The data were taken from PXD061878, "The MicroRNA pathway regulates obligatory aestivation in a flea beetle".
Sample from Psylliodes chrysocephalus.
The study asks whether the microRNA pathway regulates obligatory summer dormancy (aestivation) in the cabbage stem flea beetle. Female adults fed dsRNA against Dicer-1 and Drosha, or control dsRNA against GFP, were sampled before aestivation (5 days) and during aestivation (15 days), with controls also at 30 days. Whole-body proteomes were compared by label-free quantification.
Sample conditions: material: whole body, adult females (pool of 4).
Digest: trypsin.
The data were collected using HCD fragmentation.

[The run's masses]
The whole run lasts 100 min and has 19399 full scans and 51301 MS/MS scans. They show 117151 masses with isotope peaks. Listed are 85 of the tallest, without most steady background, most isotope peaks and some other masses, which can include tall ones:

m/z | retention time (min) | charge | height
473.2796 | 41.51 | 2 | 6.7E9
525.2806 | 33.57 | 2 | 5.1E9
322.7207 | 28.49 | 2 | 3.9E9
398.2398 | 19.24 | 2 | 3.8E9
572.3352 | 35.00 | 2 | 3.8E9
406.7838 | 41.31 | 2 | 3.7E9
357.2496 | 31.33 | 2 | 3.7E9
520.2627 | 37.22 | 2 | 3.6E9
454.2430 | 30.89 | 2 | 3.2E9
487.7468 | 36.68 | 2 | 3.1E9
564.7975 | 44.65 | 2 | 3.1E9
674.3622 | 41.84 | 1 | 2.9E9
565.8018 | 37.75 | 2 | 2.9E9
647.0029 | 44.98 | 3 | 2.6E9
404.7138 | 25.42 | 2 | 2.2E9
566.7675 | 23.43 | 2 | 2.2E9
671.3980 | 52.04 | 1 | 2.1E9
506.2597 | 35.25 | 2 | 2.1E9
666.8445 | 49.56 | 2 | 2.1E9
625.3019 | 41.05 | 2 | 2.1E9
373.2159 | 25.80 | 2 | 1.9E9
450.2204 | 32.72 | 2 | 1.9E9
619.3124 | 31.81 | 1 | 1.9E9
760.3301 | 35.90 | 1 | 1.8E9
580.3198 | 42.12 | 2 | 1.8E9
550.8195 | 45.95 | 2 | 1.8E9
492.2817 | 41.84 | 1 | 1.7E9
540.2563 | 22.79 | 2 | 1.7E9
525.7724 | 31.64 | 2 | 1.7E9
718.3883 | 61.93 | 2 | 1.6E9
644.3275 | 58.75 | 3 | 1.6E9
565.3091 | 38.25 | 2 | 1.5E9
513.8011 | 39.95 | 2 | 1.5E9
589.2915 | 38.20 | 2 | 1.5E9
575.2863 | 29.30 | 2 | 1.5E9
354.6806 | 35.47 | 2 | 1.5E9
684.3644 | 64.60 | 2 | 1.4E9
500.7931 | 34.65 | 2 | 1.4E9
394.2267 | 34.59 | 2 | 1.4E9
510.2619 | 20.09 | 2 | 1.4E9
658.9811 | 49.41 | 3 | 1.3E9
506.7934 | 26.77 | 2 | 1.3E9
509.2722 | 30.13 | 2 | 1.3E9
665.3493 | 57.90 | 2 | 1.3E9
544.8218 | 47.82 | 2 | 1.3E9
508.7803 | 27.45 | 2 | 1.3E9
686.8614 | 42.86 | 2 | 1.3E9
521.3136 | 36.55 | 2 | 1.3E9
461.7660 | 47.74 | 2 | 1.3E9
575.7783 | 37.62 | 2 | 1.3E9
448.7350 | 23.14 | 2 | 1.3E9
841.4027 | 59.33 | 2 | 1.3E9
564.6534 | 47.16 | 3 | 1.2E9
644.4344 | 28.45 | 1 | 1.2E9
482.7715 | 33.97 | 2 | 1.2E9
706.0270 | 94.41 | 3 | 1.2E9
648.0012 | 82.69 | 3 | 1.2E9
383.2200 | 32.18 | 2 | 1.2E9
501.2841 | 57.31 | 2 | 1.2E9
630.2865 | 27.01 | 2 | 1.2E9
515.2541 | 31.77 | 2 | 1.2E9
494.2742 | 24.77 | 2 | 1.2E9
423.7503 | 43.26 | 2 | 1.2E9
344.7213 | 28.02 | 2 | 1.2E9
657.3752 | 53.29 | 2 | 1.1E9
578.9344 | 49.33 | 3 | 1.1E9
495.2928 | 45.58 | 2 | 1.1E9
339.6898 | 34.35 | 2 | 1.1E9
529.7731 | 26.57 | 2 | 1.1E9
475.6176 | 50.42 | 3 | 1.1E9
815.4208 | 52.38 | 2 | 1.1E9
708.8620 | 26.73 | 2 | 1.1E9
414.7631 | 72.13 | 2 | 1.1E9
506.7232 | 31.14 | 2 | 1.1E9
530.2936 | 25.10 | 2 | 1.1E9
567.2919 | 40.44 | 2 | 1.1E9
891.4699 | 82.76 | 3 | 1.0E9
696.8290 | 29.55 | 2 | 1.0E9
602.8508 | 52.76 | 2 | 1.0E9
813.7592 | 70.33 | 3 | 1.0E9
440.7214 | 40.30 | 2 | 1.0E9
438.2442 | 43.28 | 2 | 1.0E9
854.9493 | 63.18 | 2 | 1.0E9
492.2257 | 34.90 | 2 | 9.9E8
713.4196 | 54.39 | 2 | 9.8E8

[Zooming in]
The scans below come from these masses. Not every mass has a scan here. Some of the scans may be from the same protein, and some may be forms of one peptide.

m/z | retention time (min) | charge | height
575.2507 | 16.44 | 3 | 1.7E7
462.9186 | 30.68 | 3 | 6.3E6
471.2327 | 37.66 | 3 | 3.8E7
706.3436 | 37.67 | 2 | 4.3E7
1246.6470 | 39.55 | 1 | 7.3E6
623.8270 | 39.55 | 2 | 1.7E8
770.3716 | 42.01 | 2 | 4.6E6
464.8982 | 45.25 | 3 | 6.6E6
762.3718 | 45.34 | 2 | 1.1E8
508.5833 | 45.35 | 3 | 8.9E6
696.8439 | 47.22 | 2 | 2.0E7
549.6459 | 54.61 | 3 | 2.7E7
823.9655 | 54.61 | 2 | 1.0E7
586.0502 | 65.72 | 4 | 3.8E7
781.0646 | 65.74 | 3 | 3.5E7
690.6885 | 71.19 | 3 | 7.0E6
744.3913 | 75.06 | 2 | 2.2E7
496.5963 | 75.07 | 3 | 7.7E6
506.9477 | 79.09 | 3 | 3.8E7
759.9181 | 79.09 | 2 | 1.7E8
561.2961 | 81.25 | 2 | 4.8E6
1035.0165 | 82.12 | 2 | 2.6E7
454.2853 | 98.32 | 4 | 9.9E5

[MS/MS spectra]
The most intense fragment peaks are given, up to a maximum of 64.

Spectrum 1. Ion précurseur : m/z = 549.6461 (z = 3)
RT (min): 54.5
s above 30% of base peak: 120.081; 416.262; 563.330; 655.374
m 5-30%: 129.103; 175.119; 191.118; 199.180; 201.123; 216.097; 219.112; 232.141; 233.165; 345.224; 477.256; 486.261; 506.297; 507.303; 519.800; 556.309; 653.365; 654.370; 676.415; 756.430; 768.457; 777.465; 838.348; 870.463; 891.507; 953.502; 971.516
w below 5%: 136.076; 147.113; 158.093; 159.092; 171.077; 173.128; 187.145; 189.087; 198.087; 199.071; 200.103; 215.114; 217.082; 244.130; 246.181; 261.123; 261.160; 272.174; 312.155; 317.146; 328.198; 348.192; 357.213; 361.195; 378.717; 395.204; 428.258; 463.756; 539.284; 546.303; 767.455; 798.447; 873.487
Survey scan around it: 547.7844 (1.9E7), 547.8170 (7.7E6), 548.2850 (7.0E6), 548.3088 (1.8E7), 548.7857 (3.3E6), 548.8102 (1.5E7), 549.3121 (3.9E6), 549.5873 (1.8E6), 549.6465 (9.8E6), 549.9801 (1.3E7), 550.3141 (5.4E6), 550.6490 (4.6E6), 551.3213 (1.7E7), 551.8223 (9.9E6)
Top candidate: KDIAQVTNTLFALGR (very strong, 99%)
Peak assignments:
ion	m/z
F immonium	120.081
y1-NH3	158.093
internal VT-CO	173.128
y1	175.119
internal FA-CO	191.118
internal TN-H2O	198.087
internal AQ	200.103
internal VT	201.123
y2-NH3	215.114
internal TN	216.097
internal FA	219.112
y2	232.141
internal LF-CO	233.165
b2	244.130
internal LF	261.160
internal TNT	317.146
y3	345.224
b3	357.213
b7++	378.717
y4	416.262
b9-H2O++	477.256
b9++	486.261
b5-NH3	539.284
y5-NH3	546.303
b5	556.309
y5	563.330
b6	655.374
y6	676.415
b7	756.430
y7	777.465
b8	870.463
y8-H2O	873.487
y8	891.507
b9-H2O	953.502
b9	971.516

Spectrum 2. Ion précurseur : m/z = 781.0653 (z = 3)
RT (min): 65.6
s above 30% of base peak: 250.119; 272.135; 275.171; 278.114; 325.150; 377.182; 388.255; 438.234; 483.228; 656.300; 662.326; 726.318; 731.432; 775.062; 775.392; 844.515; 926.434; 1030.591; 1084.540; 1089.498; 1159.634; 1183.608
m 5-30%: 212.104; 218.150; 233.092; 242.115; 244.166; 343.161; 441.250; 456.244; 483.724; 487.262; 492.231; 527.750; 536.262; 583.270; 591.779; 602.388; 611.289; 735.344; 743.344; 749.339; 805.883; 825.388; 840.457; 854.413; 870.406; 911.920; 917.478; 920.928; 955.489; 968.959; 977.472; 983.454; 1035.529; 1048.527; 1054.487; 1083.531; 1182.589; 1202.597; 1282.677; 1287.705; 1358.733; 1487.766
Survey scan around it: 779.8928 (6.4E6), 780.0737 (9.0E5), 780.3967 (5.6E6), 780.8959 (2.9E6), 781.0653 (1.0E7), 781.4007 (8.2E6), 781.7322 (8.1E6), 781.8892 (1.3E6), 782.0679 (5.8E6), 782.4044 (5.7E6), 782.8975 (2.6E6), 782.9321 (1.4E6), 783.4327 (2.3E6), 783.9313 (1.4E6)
Top candidate: RDPNQDKEAQEWIETILGAK (very strong, 99%)
Peak assignments:
ion	m/z
internal PN	212.104
y2	218.150
b2	272.135
y3	275.171
y4	388.255
b4	483.228
b8++	492.231
b9++	527.750
b10-NH3++	583.270
b10++	591.779
y6	602.388
b5	611.289
b11++	656.300
b6	726.318
y7	731.432
b12++	749.339
precursor-H2O+++	775.062
precursor-NH3+++	775.392
b13++	805.883
y8	844.515
b7	854.413
b14++	870.406
b15-H2O++	911.920
b15++	920.928
b16-NH3++	968.959
b16++	977.472
b8	983.454
y9	1030.591
y18++	1035.529
b9	1054.487
y19-NH3++	1084.540
y10	1159.634
y11	1287.705
y12	1358.733
y13	1487.766

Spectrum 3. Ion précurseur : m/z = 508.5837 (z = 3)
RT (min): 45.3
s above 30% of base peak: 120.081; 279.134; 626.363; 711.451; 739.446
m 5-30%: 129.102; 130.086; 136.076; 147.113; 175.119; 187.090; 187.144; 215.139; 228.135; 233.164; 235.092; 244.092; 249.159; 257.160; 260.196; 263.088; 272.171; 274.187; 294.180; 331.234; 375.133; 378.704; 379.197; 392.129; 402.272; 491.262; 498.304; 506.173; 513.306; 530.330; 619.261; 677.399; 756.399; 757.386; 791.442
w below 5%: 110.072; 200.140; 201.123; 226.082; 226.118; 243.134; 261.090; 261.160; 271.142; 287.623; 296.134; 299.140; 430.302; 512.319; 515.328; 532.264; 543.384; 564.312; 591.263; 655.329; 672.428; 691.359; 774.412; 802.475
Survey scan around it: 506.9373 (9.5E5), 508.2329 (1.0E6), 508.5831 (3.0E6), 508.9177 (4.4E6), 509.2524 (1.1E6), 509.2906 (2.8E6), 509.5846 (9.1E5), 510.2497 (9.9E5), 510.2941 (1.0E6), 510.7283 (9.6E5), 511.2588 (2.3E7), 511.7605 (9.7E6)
Top candidate: MMENINNFQAAIK (very strong, 99%)
Peak assignments:
ion	m/z
F immonium	120.081
y1-H2O	129.102
y1-NH3	130.086
y1	147.113
a2	235.092
y2	260.196
b2	263.088
internal QAA	271.142
y3	331.234
internal MEN	375.133
b3	392.129
y4	402.272
b4	506.173
y5-NH3	513.306
y5	530.330
a5	591.263
b5	619.261
y6	677.399
y7-NH3	774.412
y7	791.442

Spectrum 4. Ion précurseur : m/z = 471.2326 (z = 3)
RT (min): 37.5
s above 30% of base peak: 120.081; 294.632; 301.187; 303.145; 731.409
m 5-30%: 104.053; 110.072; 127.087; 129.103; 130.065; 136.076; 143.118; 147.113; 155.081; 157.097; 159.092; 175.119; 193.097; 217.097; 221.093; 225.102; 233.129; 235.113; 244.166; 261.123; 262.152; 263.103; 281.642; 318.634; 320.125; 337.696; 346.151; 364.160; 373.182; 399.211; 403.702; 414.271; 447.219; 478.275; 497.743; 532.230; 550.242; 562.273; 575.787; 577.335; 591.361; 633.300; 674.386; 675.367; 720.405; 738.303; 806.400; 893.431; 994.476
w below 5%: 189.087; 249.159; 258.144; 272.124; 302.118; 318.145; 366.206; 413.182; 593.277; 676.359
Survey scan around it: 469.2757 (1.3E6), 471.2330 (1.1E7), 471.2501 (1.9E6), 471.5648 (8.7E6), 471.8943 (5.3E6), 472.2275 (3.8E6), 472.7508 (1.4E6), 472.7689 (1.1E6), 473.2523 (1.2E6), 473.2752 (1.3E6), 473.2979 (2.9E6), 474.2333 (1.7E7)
Top candidate: HPEWMGPYLGPK (very strong, 99%)
Peak assignments:
ion	m/z
M immonium	104.053
H immonium	110.072
y1-H2O	129.103
Y immonium	136.076
y1	147.113
W immonium	159.092
y2	244.166
y3	301.187
internal GPY	318.145
y6++	337.696
b3-H2O	346.151
b3	364.160
y7++	366.206
internal PEW	413.182
y4	414.271
b4-H2O	532.230
b4	550.242
y5	577.335
y6	674.386
y7	731.409
b6	738.303

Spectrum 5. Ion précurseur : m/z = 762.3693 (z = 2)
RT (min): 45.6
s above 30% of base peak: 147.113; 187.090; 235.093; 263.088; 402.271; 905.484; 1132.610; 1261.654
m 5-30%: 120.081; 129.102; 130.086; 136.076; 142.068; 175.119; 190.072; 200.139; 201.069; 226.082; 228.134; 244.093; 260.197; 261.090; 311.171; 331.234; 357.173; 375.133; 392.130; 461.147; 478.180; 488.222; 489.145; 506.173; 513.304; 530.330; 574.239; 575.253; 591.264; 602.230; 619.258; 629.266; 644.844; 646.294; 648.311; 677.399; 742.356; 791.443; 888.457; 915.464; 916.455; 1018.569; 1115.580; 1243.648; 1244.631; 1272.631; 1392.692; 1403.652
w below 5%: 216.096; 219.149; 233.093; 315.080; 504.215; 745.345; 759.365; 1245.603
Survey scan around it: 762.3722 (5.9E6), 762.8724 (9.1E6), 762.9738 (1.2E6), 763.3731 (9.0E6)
Same neutral mass as scan 3, at another charge and at about the same time. Shared peaks include that scan's b5, y1, y2, y3, y4, y5, y6 and y7.
Top candidate: MMENINNFQAAIK (very strong, 99%)
Peak assignments:
ion	m/z
F immonium	120.081
y1-H2O	129.102
y1-NH3	130.086
y1	147.113
internal NI-CO	200.139
internal EN-CO	216.096
internal EN-H2O	226.082
internal NI	228.134
internal ME-CO	233.093
a2	235.093
internal EN	244.093
y2	260.197
internal ME	261.090
b2	263.088
y3	331.234
internal MEN	375.133
b3	392.130
y4	402.271
a4	478.180
b4-NH3	489.145
b4	506.173
y5-NH3	513.304
y5	530.330
a5	591.264
b5-NH3	602.230
b5	619.258
y6	677.399
y7	791.443
y8-NH3	888.457
y8	905.484
y9	1018.569
y10-NH3	1115.580
y10	1132.610
y11-H2O	1243.648
y11-NH3	1244.631
y11	1261.654
y12	1392.692

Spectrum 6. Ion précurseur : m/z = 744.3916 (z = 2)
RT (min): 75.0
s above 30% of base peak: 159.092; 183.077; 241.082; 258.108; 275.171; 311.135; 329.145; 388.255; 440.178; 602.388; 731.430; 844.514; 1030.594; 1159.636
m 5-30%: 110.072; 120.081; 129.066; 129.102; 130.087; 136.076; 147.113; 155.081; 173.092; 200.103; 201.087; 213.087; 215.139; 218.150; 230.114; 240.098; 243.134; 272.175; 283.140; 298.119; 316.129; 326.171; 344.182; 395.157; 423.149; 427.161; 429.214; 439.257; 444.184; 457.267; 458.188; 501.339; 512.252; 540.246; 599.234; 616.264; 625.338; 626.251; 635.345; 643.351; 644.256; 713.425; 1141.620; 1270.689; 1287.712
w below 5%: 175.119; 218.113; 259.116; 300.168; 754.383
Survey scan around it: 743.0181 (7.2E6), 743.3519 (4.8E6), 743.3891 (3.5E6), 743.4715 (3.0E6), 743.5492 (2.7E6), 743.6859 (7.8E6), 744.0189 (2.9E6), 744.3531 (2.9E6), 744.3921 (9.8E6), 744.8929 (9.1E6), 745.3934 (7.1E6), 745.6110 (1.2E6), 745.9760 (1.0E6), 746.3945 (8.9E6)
Compared with scan 2, this peptide measures about 853.41 Da lighter. The peaks in common include scan 2's y2, y3, y4, y6, y7, y8, y9 and y10. Shifted by that mass: scan 2's b9 to 201.087 (b2 here).
Top candidate: EAQEWIETILGAK (very strong, 99%)
Peak assignments:
ion	m/z
internal GA	129.066
y1-H2O	129.102
y1-NH3	130.087
y1	147.113
W immonium	159.092
a2	173.092
b2-H2O	183.077
internal AQ	200.103
b2	201.087
internal TI	215.139
y2	218.150
internal QE-CO	230.114
internal QE-H2O	240.098
internal IE	243.134
internal QE	258.108
internal WI-CO	272.175
y3	275.171
internal EW-H2O	298.119
internal WI	300.168
b3-H2O	311.135
internal EW	316.129
internal IET-H2O	326.171
b3	329.145
internal IET	344.182
y4	388.255
internal EWI	429.214
b4-H2O	440.178
internal QEW	444.184
internal IETI	457.267
b4	458.188
y5	501.339
y6	602.388
b5-H2O	626.251
y11-H2O++	635.345
y7-H2O	713.425
y7	731.430
y8	844.514
y9	1030.594
y10-H2O	1141.620
y10	1159.636

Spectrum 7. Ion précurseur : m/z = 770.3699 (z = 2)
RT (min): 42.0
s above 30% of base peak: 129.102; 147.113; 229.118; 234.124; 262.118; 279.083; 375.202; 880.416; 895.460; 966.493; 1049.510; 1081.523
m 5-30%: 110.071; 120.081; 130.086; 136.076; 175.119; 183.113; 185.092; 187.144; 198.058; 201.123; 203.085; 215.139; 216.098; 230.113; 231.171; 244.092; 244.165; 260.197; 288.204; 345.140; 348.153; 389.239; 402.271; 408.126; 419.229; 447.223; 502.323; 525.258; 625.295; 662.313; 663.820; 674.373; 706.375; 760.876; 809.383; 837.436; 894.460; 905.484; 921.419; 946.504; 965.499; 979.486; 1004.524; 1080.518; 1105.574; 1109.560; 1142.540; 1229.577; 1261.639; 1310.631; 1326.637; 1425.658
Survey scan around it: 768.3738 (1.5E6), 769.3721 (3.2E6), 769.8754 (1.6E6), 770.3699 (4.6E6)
Against scan 3, this peptide measures about 16.00 Da heavier. The peaks in common include scan 3's y1, y2 and y4. Shifted by that mass: scan 3's b2 to 279.083, b3 to 408.126.
Top candidate: M[Oxidation]MENINNFQAAIK (weak, 55%) or MM[Oxidation]ENINNFQAAIK (very weak, 35%)
Peak assignments for the leading candidate:
ion	m/z
F immonium	120.081
y1-H2O	129.102
y1-NH3	130.086
y1	147.113
y2	260.197
b2	279.083
y4	402.271
b3	408.126
y8	905.484
Probable co-eluting peptide: ITPSYVAFTAEGER [z=2] - y1 175.119, b2 215.139, y6 662.313, y7 809.383, y8 880.416, y9 979.486, y11 1229.577, y12 1326.637

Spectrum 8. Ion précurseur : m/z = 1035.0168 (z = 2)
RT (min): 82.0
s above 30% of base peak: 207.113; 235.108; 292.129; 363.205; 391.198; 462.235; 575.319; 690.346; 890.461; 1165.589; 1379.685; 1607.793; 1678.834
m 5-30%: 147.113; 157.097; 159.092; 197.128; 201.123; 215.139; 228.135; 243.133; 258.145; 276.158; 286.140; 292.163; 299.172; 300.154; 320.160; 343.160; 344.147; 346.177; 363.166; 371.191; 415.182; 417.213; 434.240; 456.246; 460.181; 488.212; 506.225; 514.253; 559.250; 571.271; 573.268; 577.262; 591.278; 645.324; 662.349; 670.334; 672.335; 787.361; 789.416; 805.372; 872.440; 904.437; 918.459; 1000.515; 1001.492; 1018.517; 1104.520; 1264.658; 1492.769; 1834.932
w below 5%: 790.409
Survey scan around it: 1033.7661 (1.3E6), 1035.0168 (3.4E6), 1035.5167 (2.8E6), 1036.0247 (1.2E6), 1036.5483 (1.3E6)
Top candidate: AYGVADIDVFQTVDLWEK (very strong, 99%)
Peak assignments:
ion	m/z
y1	147.113
internal GV	157.097
W immonium	159.092
internal TV	201.123
a2	207.113
internal GVA	228.135
b2	235.108
y2-H2O	258.145
y2	276.158
internal VAD	286.140
b3	292.129
internal ADI	300.154
internal YGV	320.160
internal GVAD	343.160
internal DID	344.147
a4	363.205
b4	391.198
internal ADID	415.182
a5	434.240
b5	462.235
b6-H2O	559.250
y4	575.319
b6	577.262
a7	662.349
b7-H2O	672.335
b7	690.346
b8-H2O	787.361
y6	789.416
b8	805.372
y7	890.461
b9	904.437
y8-H2O	1000.515
y8-NH3	1001.492
y8	1018.517
y9	1165.589
y10	1264.658
b13	1379.685
y12	1492.769
b15	1607.793
y14	1678.834
y16	1834.932

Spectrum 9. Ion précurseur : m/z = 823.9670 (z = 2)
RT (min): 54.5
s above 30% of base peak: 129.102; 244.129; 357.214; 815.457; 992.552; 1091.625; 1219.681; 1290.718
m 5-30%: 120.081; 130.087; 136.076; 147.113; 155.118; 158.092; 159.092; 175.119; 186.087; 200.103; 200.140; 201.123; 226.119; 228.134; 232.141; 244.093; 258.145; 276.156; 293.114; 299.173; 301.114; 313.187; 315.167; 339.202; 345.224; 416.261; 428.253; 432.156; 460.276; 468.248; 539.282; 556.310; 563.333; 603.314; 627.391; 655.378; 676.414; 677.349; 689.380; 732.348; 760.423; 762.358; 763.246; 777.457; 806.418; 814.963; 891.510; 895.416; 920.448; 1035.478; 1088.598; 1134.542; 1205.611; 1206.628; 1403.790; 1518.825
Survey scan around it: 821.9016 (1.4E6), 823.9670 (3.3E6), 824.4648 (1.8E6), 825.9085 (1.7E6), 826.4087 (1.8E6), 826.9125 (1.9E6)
The same neutral mass as scan 1, in a different charge state and at about the same time. Recurring here: scan 1's y1, y2, y3, y4, y5, y6, y7 and y8.
Top candidate: KDIAQVTNTLFALGR (very strong, 99%)
Peak assignments:
ion	m/z
F immonium	120.081
y1-NH3	158.092
y1	175.119
internal AQ	200.103
internal QV-CO	200.140
internal VT	201.123
b2-H2O	226.119
internal QV	228.134
y2	232.141
b2	244.129
internal AQV	299.173
internal IAQ	313.187
internal VTN	315.167
b3-H2O	339.202
y3	345.224
b3	357.214
y4	416.261
b4	428.253
b5-NH3	539.282
b5	556.310
y5	563.333
b6	655.378
y6	676.414
y7	777.457
precursor-H2O++	814.963
precursor-NH3++	815.457
y8	891.510
y9	992.552
y10	1091.625
y11	1219.681
y12	1290.718
y13	1403.790
y14	1518.825
Probable co-eluting peptide: NADMSEDMQQDAVDC[Carbamidomethyl]ATQAIEK [z=3] - y1 147.113, b2 186.087, y2 276.156, b3 301.114, b4 432.156, y4 460.276, y6 689.380, y7 760.423, y8 920.448, y9 1035.478, y10 1134.542

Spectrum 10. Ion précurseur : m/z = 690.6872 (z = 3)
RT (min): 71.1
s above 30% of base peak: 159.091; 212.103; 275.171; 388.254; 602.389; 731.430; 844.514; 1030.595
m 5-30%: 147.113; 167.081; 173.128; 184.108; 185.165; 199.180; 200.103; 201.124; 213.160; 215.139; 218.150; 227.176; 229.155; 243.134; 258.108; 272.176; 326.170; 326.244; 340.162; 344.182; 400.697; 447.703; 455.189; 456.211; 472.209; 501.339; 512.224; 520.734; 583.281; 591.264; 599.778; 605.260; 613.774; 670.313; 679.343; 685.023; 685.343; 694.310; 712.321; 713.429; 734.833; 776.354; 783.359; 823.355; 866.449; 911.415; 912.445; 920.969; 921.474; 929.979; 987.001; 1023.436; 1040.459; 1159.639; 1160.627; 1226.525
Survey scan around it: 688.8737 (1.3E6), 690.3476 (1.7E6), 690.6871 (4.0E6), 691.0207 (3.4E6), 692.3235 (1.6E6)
Relative to scan 2, the neutral mass is about 271.13 Da lighter. Shared peaks include that scan's y2, y3, y4, y6, y7, y8, y9 and y10. Moved by the same mass: that scan's b5 to 340.162 (b3 here), b6 to 455.189 (b4 here), b7 to 583.281 (b5 here), b8 to 712.321 (b6 here), b9 to 783.359 (b7 here).
Top candidate: PNQDKEAQEWIETILGAK (very strong, 99%)
Peak assignments:
ion	m/z
y1	147.113
W immonium	159.091
a2	184.108
internal IL-CO	199.180
internal AQ	200.103
y2-NH3	201.124
b2	212.103
internal TI	215.139
y2	218.150
internal IL	227.176
internal IE	243.134
internal QE	258.108
y3	275.171
internal IET-H2O	326.170
b3	340.162
internal IET	344.182
y4	388.254
b8-NH3++	447.703
b4	455.189
b8++	456.211
y5	501.339
b9-NH3++	512.224
b9++	520.734
b5	583.281
y6	602.389
b10-NH3++	605.260
b10++	613.774
b11++	670.313
precursor-NH3+++	685.023
b6-H2O	694.310
b6	712.321
y7-H2O	713.429
y7	731.430
b12++	734.833
b13-H2O++	776.354
b7	783.359
y8	844.514
b8	911.415
y16-H2O++	920.969
y16-NH3++	921.474
y16++	929.979
y17++	987.001
b9-NH3	1023.436
y9	1030.595
b9	1040.459
y10	1159.639
b10	1226.525

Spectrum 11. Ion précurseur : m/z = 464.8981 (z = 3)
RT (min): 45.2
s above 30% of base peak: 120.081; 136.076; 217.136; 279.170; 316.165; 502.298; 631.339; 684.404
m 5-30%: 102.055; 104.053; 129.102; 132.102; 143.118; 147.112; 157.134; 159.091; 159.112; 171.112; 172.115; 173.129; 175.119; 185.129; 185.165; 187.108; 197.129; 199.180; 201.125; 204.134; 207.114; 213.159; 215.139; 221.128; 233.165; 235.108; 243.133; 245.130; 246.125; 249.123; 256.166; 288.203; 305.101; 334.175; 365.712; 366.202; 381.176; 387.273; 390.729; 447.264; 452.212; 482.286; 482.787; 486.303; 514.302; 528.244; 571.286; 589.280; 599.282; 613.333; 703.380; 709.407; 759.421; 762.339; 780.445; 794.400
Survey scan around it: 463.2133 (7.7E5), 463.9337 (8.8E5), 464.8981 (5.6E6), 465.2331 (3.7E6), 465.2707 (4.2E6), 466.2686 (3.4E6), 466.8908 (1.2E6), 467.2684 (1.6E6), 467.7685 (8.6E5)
Top candidate: FPPGEAYEDVIR (very strong, 99%)
Peak assignments:
ion	m/z
E immonium	102.055
F immonium	120.081
Y immonium	136.076
y1	175.119
internal VI-CO	185.165
internal AY-CO	207.114
internal VI	213.159
a2	217.136
internal AY	235.108
b2	245.130
y2	288.203
internal PPGE	381.176
y3	387.273
internal PPGEA	452.212
y4	502.298
b5	528.244
a6	571.286
b6	599.282
y5-H2O	613.333
y5	631.339
b7	762.339
y6	794.400

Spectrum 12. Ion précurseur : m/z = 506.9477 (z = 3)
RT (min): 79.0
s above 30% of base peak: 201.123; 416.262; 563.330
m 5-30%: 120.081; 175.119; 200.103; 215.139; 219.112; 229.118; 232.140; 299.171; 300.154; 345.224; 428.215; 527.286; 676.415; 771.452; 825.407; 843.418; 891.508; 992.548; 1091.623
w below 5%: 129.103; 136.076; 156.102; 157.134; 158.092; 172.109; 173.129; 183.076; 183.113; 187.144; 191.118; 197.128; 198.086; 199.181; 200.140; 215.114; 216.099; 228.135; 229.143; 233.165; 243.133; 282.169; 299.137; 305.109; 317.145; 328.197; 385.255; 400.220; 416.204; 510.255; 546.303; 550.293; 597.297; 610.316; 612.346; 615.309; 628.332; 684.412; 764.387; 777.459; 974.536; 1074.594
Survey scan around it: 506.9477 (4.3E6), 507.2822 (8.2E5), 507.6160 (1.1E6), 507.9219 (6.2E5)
Compared with scan 1, this peptide measures about 128.10 Da lighter. The peaks in common include scan 1's y1, y2, y3, y4, y5, y6, y7 and y8. Moved by the same mass: that scan's b3 to 229.118 (b2 here), b5 to 428.215 (b4 here), b6 to 527.286 (b5 here), b7 to 628.332 (b6 here), b9 to 843.418 (b8 here).
Top candidate: DIAQVTNTLFALGR (very strong, 99%)
Peak assignments:
ion	m/z
F immonium	120.081
y1-NH3	158.092
internal AQ-CO	172.109
y1	175.119
internal TL-CO	187.144
internal FA-CO	191.118
internal TL-H2O	197.128
internal TN-H2O	198.086
internal AQ	200.103
internal QV-CO	200.140
a2	201.123
y2-NH3	215.114
internal TL	215.139
internal TN	216.099
internal FA	219.112
internal QV	228.135
b2	229.118
y2	232.140
y5++	282.169
internal TNT-H2O	299.137
internal AQV	299.171
b3	300.154
internal TNT	317.145
y3-NH3	328.197
y3	345.224
a4	400.220
y4	416.262
b4	428.215
b5-NH3	510.255
b5	527.286
y5-NH3	546.303
y5	563.330
b6-H2O	610.316
b6	628.332
y6	676.415
y7	777.459
b8-H2O	825.407
b8	843.418
y8	891.508
y9-H2O	974.536
y9	992.548
y10-NH3	1074.594
y10	1091.623

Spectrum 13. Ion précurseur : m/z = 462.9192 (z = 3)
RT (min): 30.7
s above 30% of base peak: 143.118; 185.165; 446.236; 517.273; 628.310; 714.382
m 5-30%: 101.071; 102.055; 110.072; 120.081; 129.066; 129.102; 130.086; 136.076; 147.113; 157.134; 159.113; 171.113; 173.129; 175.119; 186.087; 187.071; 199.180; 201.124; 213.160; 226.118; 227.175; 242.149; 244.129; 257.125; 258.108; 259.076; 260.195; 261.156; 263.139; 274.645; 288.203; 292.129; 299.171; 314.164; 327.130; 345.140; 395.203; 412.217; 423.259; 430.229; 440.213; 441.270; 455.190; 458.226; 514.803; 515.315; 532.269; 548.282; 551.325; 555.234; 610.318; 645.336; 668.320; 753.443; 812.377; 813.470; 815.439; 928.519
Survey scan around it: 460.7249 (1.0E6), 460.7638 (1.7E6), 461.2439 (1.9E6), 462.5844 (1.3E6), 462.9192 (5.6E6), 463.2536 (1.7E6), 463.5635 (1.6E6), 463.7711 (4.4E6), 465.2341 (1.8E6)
Top candidate: AGESIIGLQAGQNK picked at isotope +1 (very strong, 99%)
Peak assignments:
ion	m/z
a2	101.071
E immonium	102.055
b2	129.066
y1-H2O	129.102
y1-NH3	130.086
y1	147.113
y2-NH3	244.129
internal QAG	257.125
b3	258.108
y2	261.156
internal GLQ	299.171
b4-H2O	327.130
b4	345.140
a5	430.229
b5-H2O	440.213
y4	446.236
b5	458.226
y5	517.273
b7-H2O	610.318
y6-NH3	628.310
y6	645.336
y8	815.439
y9	928.519

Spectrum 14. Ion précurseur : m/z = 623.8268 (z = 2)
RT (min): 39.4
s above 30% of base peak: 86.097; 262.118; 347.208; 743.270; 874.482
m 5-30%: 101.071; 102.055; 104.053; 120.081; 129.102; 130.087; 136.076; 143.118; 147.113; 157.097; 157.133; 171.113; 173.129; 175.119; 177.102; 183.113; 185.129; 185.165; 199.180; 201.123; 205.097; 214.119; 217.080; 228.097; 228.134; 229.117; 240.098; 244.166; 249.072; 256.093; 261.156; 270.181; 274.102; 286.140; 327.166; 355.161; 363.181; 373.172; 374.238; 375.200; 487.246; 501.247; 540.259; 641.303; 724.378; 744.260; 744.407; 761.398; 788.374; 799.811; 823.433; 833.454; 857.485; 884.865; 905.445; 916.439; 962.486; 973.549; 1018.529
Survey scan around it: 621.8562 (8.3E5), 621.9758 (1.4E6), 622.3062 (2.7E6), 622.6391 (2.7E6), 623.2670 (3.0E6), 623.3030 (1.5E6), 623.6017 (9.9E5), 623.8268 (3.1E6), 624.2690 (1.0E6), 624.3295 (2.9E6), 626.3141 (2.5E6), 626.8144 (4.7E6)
Top candidate: DGTVLC[Carbamidomethyl]QVINK (very strong, 99%)
Peak assignments:
ion	m/z
L/I immonium	86.097
Q immonium	101.071
y1-H2O	129.102
y1-NH3	130.087
y1	147.113
b3-H2O	256.093
y2	261.156
b3	274.102
b4-H2O	355.161
b4	373.172
y3	374.238
internal VLC[Carbamidomethyl]Q	501.247
y6	761.398
y7	874.482
y8	973.549

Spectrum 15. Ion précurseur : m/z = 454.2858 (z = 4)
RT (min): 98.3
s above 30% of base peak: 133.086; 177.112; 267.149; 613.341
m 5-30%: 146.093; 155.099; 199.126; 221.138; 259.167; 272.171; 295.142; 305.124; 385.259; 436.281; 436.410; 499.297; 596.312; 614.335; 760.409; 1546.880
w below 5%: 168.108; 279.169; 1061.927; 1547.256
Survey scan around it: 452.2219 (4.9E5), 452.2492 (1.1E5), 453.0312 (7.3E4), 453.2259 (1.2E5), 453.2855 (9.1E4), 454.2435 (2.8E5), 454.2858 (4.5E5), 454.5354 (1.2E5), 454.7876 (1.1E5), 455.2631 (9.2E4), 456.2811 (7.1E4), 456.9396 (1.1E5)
Top candidate: unidentified

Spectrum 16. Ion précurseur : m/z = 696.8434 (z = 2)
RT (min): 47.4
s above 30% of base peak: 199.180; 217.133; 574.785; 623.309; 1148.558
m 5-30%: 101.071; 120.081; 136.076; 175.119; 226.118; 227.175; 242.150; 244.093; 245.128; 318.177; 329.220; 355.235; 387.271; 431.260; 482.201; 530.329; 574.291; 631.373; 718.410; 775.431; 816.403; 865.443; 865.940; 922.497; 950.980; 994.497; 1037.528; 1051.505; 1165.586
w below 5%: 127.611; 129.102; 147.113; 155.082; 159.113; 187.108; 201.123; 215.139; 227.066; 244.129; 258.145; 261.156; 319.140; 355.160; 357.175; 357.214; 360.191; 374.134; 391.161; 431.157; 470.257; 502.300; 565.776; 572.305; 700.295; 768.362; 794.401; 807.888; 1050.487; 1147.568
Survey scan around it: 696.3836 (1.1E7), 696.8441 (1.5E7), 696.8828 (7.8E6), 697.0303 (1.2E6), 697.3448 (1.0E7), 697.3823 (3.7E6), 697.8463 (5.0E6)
Same neutral mass as scan 11, in a different charge state, but 2 min later. Shared peaks include scan 11's b2, y1, y3, y4 and y6.
Top candidate: FPPGEAYEDVIR (very strong, 99%)
Peak assignments:
ion	m/z
F immonium	120.081
Y immonium	136.076
internal PG	155.082
y1	175.119
a2	217.133
b2	245.128
internal PGEA	355.160
y3	387.271
y4	502.300
y10-H2O++	565.776
y10++	574.785
y11++	623.309
y6	794.401
y7	865.443
y9	1051.505
y10	1148.558

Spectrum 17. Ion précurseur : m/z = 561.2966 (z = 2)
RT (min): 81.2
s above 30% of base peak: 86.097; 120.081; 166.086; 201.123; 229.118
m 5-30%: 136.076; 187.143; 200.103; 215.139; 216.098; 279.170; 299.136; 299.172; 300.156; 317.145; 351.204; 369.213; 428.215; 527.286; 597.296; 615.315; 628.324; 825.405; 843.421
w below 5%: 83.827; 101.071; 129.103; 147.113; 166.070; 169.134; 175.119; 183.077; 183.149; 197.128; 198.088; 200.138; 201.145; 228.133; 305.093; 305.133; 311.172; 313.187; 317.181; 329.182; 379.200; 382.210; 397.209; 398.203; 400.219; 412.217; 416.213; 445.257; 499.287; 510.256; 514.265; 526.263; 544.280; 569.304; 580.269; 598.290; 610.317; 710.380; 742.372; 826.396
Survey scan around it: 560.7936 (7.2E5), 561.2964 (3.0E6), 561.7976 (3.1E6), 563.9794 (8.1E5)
Against scan 12, this peptide measures about 397.24 Da lighter. Shared peaks include that scan's b2, b3, b4, b5, b6 and b8. Moved by the same mass: scan 12's y5 to 166.086 (y1 here), y6 to 279.170 (y2 here).
Top candidate: DIAQVTNTLF (very strong, 99%)
Peak assignments:
ion	m/z
L/I immonium	86.097
Q immonium	101.071
F immonium	120.081
y1	166.086
internal TL-CO	187.143
internal TL-H2O	197.128
internal TN-H2O	198.088
internal AQ	200.103
internal QV-CO	200.138
a2	201.123
internal TL	215.139
internal TN	216.098
internal QV	228.133
b2	229.118
y2	279.170
internal TNT-H2O	299.136
internal AQV	299.172
b3	300.156
internal QVT-H2O	311.172
internal IAQ	313.187
internal TNT	317.145
internal QVT	329.182
a4	400.219
internal VTNT	416.213
b4	428.215
a5	499.287
b5-NH3	510.256
b5	527.286
b6-H2O	610.317
b6	628.324
b7	742.372
b8-H2O	825.405
b8-NH3	826.396
b8	843.421

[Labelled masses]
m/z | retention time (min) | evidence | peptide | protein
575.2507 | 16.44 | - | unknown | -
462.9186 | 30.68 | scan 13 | AGESIIGLQAGQNK picked at isotope +1 | Calponin-homology (CH) domain-containing protein (A0A9P0CUG5)
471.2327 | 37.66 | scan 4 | HPEWMGPYLGPK | Calponin-homology (CH) domain-containing protein (A0A9P0CUG5)
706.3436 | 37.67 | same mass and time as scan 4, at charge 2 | HPEWMGPYLGPK | Calponin-homology (CH) domain-containing protein (A0A9P0CUG5)
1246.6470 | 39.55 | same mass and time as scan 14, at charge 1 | DGTVLC[Carbamidomethyl]QVINK | Calponin-homology (CH) domain-containing protein (A0A9P0CUG5)
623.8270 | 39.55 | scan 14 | DGTVLC[Carbamidomethyl]QVINK | Calponin-homology (CH) domain-containing protein (A0A9P0CUG5)
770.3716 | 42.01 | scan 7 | M[Oxidation]MENINNFQAAIK (site uncertain) | Calponin-homology (CH) domain-containing protein (A0A9P0CUG5)
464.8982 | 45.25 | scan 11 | FPPGEAYEDVIR | Calponin-homology (CH) domain-containing protein (A0A9P0CUG5)
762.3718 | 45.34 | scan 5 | MMENINNFQAAIK | Calponin-homology (CH) domain-containing protein (A0A9P0CUG5)
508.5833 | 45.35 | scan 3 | MMENINNFQAAIK | Calponin-homology (CH) domain-containing protein (A0A9P0CUG5)
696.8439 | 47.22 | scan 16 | FPPGEAYEDVIR | Calponin-homology (CH) domain-containing protein (A0A9P0CUG5)
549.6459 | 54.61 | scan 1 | KDIAQVTNTLFALGR | Calponin-homology (CH) domain-containing protein (A0A9P0CUG5)
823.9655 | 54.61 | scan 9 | KDIAQVTNTLFALGR | Calponin-homology (CH) domain-containing protein (A0A9P0CUG5)
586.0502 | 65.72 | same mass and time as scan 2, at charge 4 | RDPNQDKEAQEWIETILGAK | Calponin-homology (CH) domain-containing protein (A0A9P0CUG5)
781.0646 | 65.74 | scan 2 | RDPNQDKEAQEWIETILGAK | Calponin-homology (CH) domain-containing protein (A0A9P0CUG5)
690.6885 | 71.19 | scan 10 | PNQDKEAQEWIETILGAK | Calponin-homology (CH) domain-containing protein (A0A9P0CUG5)
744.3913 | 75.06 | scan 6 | EAQEWIETILGAK | Calponin-homology (CH) domain-containing protein (A0A9P0CUG5)
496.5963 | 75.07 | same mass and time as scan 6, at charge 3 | EAQEWIETILGAK | Calponin-homology (CH) domain-containing protein (A0A9P0CUG5)
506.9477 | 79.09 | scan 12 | DIAQVTNTLFALGR | Calponin-homology (CH) domain-containing protein (A0A9P0CUG5)
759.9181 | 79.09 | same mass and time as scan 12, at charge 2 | DIAQVTNTLFALGR | Calponin-homology (CH) domain-containing protein (A0A9P0CUG5)
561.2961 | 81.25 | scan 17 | DIAQVTNTLF | Calponin-homology (CH) domain-containing protein (A0A9P0CUG5)
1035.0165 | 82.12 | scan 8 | AYGVADIDVFQTVDLWEK | Calponin-homology (CH) domain-containing protein (A0A9P0CUG5)
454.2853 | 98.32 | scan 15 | unknown | -

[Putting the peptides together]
- Scans 1, 2, 3, 4, 5, 6, 7, 8, 9, 10, 11, 12, 13, 14, 16 and 17: 12 peptides of Calponin-homology (CH) domain-containing protein (PSYICH_LOCUS7591, A0A9P0CUG5). These scans cover residues 15-57, 75-120, 125-136 and 152-165 of its 184 residues.